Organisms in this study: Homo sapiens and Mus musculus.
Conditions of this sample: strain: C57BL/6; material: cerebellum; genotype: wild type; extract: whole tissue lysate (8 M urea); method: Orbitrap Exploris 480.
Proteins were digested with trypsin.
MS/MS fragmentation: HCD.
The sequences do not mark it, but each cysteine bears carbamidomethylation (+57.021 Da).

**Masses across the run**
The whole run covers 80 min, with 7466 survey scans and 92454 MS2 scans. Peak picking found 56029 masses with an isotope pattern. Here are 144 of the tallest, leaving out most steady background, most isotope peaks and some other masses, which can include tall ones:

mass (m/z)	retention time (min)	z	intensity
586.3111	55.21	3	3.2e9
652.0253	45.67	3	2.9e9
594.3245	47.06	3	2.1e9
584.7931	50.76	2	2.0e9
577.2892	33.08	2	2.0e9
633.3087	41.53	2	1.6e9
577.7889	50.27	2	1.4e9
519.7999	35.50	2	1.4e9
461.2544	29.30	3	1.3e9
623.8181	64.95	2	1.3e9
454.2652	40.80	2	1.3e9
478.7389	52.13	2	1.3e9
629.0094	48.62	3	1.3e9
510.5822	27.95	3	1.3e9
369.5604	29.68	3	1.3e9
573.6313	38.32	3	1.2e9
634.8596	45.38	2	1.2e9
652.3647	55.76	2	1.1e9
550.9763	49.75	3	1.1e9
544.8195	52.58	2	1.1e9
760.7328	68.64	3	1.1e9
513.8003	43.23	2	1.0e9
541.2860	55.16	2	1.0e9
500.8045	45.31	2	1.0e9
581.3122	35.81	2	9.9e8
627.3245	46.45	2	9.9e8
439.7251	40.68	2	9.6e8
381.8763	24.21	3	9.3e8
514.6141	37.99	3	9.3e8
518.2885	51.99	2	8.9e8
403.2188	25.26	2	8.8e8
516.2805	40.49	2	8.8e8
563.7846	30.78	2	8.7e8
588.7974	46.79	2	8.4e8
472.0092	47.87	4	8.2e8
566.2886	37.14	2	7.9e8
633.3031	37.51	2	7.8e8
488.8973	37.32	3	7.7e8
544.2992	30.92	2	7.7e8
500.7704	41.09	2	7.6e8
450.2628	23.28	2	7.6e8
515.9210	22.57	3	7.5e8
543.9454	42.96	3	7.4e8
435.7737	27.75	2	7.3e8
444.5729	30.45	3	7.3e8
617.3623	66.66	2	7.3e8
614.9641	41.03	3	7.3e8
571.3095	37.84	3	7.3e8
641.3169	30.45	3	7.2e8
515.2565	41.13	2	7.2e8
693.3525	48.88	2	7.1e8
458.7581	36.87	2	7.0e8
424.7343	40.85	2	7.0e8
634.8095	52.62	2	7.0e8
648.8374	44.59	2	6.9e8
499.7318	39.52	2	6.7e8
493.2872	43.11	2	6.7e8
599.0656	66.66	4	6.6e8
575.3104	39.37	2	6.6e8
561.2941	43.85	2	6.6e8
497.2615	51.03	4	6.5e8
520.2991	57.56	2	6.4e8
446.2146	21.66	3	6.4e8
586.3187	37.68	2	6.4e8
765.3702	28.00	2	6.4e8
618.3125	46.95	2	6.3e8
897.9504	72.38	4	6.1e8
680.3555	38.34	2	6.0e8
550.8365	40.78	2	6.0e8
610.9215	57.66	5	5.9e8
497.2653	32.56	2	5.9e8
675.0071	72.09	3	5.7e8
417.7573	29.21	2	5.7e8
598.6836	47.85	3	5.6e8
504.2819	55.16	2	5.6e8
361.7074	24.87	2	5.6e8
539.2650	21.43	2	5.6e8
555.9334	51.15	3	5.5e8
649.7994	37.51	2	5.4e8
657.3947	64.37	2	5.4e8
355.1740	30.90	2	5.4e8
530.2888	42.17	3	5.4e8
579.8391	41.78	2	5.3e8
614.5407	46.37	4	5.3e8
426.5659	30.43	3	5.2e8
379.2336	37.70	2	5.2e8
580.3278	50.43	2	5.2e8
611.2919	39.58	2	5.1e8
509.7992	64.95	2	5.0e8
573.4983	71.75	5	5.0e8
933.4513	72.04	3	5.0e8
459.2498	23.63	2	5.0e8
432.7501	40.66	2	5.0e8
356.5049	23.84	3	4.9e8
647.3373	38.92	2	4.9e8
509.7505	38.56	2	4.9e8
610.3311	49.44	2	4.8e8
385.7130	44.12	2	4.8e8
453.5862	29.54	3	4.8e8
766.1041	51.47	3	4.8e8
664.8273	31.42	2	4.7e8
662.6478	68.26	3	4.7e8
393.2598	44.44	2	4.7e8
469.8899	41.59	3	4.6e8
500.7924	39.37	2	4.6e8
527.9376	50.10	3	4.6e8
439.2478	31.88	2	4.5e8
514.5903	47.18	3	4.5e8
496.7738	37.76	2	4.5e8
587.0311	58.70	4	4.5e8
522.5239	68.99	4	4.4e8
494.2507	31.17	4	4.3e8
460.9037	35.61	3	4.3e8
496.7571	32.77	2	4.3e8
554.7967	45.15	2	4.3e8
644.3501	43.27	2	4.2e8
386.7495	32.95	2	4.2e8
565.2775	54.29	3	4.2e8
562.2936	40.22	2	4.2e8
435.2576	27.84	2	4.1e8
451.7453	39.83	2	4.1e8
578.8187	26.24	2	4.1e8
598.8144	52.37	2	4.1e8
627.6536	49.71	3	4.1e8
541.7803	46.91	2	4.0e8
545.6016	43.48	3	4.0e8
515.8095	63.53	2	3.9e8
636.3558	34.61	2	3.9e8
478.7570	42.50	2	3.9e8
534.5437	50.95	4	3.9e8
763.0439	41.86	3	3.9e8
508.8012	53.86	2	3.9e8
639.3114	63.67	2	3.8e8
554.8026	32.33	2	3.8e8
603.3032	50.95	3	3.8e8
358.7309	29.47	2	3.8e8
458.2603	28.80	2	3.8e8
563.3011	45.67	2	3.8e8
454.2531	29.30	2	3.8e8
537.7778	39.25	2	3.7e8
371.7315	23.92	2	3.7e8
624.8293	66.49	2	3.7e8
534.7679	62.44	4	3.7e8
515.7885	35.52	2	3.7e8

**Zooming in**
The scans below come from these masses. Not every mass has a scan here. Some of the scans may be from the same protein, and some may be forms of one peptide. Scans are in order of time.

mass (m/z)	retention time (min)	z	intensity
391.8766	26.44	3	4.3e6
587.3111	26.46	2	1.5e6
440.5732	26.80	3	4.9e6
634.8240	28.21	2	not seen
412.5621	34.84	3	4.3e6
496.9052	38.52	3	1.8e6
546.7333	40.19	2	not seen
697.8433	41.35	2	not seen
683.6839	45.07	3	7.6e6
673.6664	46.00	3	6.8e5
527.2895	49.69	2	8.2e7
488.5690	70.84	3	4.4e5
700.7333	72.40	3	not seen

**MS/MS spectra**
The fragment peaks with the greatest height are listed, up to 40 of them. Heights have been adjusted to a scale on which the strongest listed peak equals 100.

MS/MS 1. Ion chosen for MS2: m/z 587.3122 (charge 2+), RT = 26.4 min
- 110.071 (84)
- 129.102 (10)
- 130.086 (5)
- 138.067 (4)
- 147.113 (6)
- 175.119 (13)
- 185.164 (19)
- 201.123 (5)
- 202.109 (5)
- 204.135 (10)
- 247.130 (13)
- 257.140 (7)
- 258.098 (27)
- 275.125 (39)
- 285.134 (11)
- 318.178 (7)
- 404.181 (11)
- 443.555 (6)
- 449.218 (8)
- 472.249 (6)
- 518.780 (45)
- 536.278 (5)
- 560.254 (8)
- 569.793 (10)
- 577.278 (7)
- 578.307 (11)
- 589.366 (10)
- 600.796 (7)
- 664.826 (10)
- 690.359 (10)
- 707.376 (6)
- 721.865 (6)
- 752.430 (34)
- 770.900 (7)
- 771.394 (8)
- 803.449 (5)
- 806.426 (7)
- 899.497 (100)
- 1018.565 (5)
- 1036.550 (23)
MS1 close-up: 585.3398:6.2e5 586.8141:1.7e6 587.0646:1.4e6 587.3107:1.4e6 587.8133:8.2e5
Peak annotations:
110.07,H immonium
175.12,y1
247.13,a2
257.14,HF-CO internal
275.13,b2
285.13,HF internal
404.18,b3-H2O
518.78,y8++
578.31,p-H2O++
589.37,y5
752.43,y6
899.50,y7
1036.55,y8
Candidate: HHFYSTILR
Estimated probability: 0.99
Source protein: Inactive dipeptidyl peptidase 10 (Dpp10, Q6NXK7)

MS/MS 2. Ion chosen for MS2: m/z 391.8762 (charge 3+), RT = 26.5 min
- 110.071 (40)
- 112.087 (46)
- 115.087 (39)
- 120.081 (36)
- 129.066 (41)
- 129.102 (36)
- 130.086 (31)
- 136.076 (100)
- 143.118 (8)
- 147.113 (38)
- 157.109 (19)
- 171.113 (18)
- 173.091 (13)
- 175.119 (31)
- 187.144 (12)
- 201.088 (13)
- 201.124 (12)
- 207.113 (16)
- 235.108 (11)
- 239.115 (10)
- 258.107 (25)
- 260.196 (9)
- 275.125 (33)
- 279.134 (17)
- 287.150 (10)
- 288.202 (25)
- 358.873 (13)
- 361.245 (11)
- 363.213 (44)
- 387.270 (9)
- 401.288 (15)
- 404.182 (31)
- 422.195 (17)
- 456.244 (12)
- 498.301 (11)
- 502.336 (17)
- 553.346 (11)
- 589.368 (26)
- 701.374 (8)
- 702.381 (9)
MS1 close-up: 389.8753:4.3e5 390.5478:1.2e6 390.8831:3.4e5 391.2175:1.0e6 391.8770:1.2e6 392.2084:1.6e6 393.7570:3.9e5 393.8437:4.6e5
The same neutral mass as scan 1, in a different charge state and at about the same time. Recurring here: that scan's b2, y1 and y5.
Peak annotations:
110.07,H immonium
112.09,R-NH3 immonium
120.08,F immonium
136.08,Y immonium
157.11,y1-H2O
175.12,y1
275.13,b2
288.20,y2
401.29,y3
404.18,b3-H2O
422.20,b3
502.34,y4
589.37,y5
Candidate: HHFYSTILR
Estimated probability: 0.99
Source protein: Inactive dipeptidyl peptidase 10 (Dpp10, Q6NXK7)

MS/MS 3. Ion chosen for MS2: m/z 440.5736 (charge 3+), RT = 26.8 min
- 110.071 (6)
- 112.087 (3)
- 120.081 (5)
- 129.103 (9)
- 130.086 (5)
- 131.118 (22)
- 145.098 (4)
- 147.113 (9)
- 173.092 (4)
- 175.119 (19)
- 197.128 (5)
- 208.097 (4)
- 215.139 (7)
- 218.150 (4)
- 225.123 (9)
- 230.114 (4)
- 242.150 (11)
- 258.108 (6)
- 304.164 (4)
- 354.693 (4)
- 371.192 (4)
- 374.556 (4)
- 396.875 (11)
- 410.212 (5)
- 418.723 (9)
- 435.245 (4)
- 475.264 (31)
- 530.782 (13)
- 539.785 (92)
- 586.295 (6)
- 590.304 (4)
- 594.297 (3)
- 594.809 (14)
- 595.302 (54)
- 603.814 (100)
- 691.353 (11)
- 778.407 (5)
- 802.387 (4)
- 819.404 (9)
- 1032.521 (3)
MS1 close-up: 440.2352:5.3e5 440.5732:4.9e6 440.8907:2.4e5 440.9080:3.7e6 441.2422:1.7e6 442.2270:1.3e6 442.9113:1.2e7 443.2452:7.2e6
Peak annotations:
112.09,R-NH3 immonium
120.08,F immonium
175.12,y1
225.12,b2-NH3
230.11,QT internal
242.15,b2
258.11,QE internal
304.16,y2
354.69,y5++
371.19,b3
410.21,y6-NH3++
418.72,y6++
475.26,y7++
530.78,y8-H2O++
539.79,y8++
590.30,y4-NH3
594.81,y9-H2O++
603.81,y9++
691.35,y5-NH3
819.40,y6-NH3
Candidate: IQEIQTFRER
Estimated probability: 0.99
Source protein: Adenylyl cyclase-associated protein 2 (Cap2, Q9CYT6)

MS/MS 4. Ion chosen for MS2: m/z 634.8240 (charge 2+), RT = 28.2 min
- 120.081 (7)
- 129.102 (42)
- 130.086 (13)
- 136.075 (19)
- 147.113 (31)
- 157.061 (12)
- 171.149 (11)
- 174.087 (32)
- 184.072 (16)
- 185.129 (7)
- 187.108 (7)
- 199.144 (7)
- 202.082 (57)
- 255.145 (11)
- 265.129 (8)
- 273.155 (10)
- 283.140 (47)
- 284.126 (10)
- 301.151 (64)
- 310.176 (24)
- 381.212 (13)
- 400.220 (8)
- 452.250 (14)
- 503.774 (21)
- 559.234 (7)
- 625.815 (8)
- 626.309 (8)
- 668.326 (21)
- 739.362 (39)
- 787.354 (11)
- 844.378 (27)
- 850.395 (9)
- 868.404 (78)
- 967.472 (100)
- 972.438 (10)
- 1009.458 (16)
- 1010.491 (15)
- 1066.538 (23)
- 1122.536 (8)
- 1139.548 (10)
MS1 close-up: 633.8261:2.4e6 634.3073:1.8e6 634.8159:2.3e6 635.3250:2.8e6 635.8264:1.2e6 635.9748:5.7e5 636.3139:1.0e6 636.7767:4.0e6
Peak annotations:
120.08,F immonium
129.10,y1-H2O
130.09,y1-NH3
147.11,y1
503.77,y10++
625.82,p-H2O++
626.31,p-NH3++
1009.46,b10
1122.54,b11
Candidate: FDGRGSGFQGLK
Estimated probability: 0.90
Source protein: Inactive dipeptidyl peptidase 10 (Dpp10, Q6NXK7)

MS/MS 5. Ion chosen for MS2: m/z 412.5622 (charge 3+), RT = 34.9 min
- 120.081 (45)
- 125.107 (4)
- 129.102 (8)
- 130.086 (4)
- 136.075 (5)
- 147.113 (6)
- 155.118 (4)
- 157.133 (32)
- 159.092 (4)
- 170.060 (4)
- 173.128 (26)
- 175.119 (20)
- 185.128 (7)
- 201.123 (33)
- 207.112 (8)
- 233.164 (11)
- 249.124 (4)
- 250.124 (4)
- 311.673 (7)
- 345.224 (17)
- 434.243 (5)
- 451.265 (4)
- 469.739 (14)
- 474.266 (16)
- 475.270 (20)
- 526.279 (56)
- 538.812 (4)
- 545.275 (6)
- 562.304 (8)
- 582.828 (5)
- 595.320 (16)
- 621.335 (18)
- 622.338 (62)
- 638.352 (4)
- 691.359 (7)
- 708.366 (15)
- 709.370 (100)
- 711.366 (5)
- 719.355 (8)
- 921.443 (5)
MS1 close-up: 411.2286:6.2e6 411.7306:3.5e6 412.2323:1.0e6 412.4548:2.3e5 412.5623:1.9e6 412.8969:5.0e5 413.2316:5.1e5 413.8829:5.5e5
Peak annotations:
136.08,Y immonium
157.13,a2
175.12,y1
185.13,b2
434.24,y3-NH3
451.27,y3
469.74,y7++
526.28,y8++
921.44,y7-NH3
Candidate: AILSERDLYR
Estimated probability: 0.99
Source protein: A-kinase anchor protein 8-like (Akap8l, Q9R0L7)

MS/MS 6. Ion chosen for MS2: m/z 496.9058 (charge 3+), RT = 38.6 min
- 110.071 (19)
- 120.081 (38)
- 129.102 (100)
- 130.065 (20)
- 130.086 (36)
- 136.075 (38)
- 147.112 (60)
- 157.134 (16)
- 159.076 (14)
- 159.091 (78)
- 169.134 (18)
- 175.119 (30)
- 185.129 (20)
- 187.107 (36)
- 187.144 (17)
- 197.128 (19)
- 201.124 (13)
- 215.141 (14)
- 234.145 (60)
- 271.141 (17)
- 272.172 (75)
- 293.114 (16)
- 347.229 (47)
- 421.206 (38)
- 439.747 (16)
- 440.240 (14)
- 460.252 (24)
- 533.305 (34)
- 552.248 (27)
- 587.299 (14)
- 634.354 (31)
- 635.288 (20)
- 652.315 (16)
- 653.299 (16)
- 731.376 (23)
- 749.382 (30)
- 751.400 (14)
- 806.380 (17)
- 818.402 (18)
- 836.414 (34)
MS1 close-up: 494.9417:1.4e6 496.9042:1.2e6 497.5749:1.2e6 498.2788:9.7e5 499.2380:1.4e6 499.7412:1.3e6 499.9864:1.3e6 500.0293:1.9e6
Peak annotations:
129.10,y1-H2O
130.09,y1-NH3
136.08,Y immonium
147.11,y1
159.09,W immonium
201.12,LS internal
234.15,y2
293.11,YE internal
347.23,y3
421.21,b3
533.31,y4
552.25,b4
634.35,y5
635.29,b5-H2O
653.30,b5
731.38,y6-H2O
749.38,y6
818.40,y7-H2O
836.41,y7
Candidate: KYEMTSDTWLSK
Estimated probability: 0.99
Source protein: Inactive dipeptidyl peptidase 10 (Dpp10, Q6NXK7)

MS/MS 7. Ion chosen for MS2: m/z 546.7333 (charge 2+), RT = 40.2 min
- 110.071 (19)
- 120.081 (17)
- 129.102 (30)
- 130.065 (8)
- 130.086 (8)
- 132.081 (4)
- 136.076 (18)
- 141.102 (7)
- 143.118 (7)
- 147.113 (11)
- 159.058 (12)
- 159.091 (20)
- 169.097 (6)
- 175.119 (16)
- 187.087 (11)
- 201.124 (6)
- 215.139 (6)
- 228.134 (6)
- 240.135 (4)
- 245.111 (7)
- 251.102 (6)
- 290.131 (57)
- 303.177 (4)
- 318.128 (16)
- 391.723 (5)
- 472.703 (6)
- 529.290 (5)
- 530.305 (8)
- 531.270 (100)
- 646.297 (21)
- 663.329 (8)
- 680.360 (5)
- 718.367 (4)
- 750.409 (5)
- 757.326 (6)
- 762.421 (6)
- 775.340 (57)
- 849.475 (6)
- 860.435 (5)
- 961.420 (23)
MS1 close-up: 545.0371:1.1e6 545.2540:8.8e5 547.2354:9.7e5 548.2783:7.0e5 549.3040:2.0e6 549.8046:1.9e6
Peak annotations:
159.09,W immonium
175.12,y1
290.13,a2
303.18,y3
318.13,b2
472.70,y8-NH3++
531.27,y5
646.30,y6
757.33,y7-H2O
775.34,y7
961.42,y8
Candidate: MWEDPMGAR
Estimated probability: 0.99
Source protein: A-kinase anchor protein 8-like (Akap8l, Q9R0L7)

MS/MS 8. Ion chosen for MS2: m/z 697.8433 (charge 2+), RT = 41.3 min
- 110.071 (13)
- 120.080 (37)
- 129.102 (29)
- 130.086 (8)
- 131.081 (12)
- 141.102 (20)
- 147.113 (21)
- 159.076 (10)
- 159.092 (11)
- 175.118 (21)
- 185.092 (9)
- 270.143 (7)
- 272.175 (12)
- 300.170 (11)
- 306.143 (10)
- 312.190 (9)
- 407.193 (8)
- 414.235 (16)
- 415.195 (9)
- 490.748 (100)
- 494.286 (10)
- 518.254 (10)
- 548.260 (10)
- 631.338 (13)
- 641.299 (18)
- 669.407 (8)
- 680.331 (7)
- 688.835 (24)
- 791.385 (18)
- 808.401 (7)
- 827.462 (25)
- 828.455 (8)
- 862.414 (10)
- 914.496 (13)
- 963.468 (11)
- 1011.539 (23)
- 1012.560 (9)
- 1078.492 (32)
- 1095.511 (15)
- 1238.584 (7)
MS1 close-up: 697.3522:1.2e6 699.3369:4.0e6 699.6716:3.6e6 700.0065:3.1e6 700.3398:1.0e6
Peak annotations:
159.09,W immonium
175.12,y1
272.18,a2
300.17,b2
415.20,b3
490.75,y8++
494.29,y3
548.26,y9++
641.30,y10++
688.84,p-H2O++
808.40,y6
862.41,y7-NH3
963.47,y8-NH3
1078.49,y9-NH3
1095.51,y9
Candidate: IWDTAGQERYR
Estimated probability: 0.70
Other contenders: LWDTAGQERYR (prob. 0.30)
The sequence fits with Ile and with Leu.
Source protein: Ras-related protein Rab-3A (Rab3a, P63011) (or a close relative)

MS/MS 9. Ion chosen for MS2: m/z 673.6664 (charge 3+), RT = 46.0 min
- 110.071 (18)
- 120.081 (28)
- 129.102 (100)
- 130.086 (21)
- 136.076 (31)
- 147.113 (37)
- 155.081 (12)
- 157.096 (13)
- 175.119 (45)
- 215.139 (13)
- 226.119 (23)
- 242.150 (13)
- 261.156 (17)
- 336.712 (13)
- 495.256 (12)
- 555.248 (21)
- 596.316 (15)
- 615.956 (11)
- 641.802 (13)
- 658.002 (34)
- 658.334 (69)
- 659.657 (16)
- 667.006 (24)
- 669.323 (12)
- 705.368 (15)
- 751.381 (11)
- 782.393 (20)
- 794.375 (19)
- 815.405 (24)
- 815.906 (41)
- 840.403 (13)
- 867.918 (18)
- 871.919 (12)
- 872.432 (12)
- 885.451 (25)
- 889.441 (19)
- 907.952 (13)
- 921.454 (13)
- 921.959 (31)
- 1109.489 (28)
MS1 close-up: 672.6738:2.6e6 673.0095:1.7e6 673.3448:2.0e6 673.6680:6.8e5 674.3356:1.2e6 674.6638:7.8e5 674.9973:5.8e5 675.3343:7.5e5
Peak annotations:
110.07,H immonium
120.08,F immonium
129.10,a1
130.09,y1-NH3
136.08,Y immonium
147.11,y1
157.10,b1
261.16,y2
495.26,y4
555.25,y9++
782.39,b6
794.38,y13++
867.92,y14++
1109.49,y9
Candidate: (+43.01)-LQFHNVKPECLDAYNK
Estimated probability: 0.80
Other contenders: something unlisted (prob. 0.20)
Source protein: Protein NipSnap homolog 2 (Nipsnap2, O55126), if the peptide is right

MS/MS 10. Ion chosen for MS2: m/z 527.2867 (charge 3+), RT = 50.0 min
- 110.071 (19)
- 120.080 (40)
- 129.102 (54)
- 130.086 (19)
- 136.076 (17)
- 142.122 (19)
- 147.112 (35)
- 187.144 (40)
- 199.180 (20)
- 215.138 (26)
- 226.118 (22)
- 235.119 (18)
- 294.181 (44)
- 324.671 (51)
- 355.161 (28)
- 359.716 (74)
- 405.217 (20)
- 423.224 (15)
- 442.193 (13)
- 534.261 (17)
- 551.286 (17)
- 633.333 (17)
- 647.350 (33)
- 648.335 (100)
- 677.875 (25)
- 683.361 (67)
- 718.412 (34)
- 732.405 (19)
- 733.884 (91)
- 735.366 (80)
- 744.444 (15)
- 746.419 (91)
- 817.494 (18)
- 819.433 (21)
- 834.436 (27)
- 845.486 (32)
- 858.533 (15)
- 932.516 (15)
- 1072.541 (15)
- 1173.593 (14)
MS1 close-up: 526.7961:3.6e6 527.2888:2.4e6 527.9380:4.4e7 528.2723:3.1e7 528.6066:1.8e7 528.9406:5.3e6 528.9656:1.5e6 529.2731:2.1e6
Peak annotations:
120.08,F immonium
129.10,y1-H2O
130.09,y1-NH3
147.11,y1
187.14,a2
215.14,b2
226.12,PQ internal
294.18,y2
324.67,y5++
355.16,PQE internal
405.22,y3-H2O
423.22,y3
442.19,SPQE internal
551.29,y4
647.35,b5
648.34,y5
683.36,y11++
733.88,y12++
735.37,y6
746.42,b6
817.49,a7
834.44,y7
845.49,b7
932.52,b8
Candidate: LTFREVVSPQEFK
Estimated probability: 0.99
Source protein: Neural cell adhesion molecule 2 (Ncam2, O35136)

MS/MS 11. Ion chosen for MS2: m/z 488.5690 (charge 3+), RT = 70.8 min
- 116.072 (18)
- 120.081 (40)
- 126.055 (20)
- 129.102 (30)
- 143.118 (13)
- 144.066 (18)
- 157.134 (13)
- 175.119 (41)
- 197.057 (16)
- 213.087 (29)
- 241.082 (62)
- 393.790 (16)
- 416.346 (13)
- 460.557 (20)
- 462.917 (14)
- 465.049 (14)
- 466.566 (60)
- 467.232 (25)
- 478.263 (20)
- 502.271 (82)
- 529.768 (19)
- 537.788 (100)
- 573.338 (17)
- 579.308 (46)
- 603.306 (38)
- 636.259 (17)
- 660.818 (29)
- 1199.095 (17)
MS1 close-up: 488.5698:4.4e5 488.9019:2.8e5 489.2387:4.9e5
Peak annotations:
116.07,a1
144.07,b1
175.12,y1
241.08,b2-H2O
502.27,y8++
537.79,y9++
573.34,y4
603.31,y10++
660.82,y11++
Candidate: (+42.01)-TDMAGLMERLER
Estimated probability: 0.99
Source protein: Adenylyl cyclase-associated protein 2 (Cap2, Q9CYT6)

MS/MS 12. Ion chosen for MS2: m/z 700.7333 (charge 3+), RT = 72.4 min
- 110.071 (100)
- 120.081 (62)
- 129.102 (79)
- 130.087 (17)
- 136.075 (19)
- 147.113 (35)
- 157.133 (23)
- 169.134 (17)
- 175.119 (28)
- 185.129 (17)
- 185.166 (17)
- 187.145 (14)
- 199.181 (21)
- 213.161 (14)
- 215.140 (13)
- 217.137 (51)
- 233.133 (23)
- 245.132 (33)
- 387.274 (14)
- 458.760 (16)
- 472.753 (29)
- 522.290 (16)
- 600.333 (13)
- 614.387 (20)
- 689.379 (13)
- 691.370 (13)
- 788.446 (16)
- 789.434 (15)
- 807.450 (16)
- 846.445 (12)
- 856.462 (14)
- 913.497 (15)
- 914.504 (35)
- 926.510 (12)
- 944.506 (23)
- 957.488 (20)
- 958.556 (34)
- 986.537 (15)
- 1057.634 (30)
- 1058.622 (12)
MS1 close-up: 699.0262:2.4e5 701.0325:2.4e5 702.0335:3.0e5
Peak annotations:
110.07,H immonium
120.08,F immonium
129.10,y1-H2O
130.09,y1-NH3
147.11,y1
185.17,LV-CO internal
213.16,LV internal
472.75,b8++
522.29,b9++
600.33,b11++
689.38,y6
788.45,y7
789.43,b7-H2O
807.45,b7
944.51,b8
958.56,y9
986.54,y18++
1057.63,y10
Candidate: KFGLVFDHVVGIVEVINSK
Estimated probability: 0.99
Source protein: Adenylyl cyclase-associated protein 2 (Cap2, Q9CYT6)

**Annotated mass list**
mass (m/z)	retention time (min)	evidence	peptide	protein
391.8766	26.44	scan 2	HHFYSTILR	Dpp10
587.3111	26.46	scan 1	HHFYSTILR	Dpp10
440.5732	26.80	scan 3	IQEIQTFRER	Cap2
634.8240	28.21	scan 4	FDGRGSGFQGLK	Dpp10
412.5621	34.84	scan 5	AILSERDLYR	Akap8l
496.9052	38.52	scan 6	KYEMTSDTWLSK	Dpp10
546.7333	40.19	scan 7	MWEDPMGAR	Akap8l
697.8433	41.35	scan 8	IWDTAGQERYR (I or L uncertain)	Rab3a (or a close relative)
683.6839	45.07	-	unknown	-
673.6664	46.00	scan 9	(+43.01)-LQFHNVKPECLDAYNK (uncertain)	Nipsnap2, if the peptide is right
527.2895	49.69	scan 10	LTFREVVSPQEFK	Ncam2
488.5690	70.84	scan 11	(+42.01)-TDMAGLMERLER	Cap2
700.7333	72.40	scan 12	KFGLVFDHVVGIVEVINSK	Cap2

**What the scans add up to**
- Scans 1, 2, 4 and 6: 3 peptides of Inactive dipeptidyl peptidase 10 (Dpp10, Q6NXK7). These scans cover residues 360-371, 600-611 and 768-776 of its 797 residues.
- Scans 3, 11 and 12: 3 peptides of Adenylyl cyclase-associated protein 2 (Cap2, Q9CYT6). These scans cover residues 2-13, 114-123 and 379-397 of its 476 residues.
- Scans 5 and 7: 2 peptides of A-kinase anchor protein 8-like (Akap8l, Q9R0L7). These scans cover residues 133-142 and 201-209 of its 642 residues.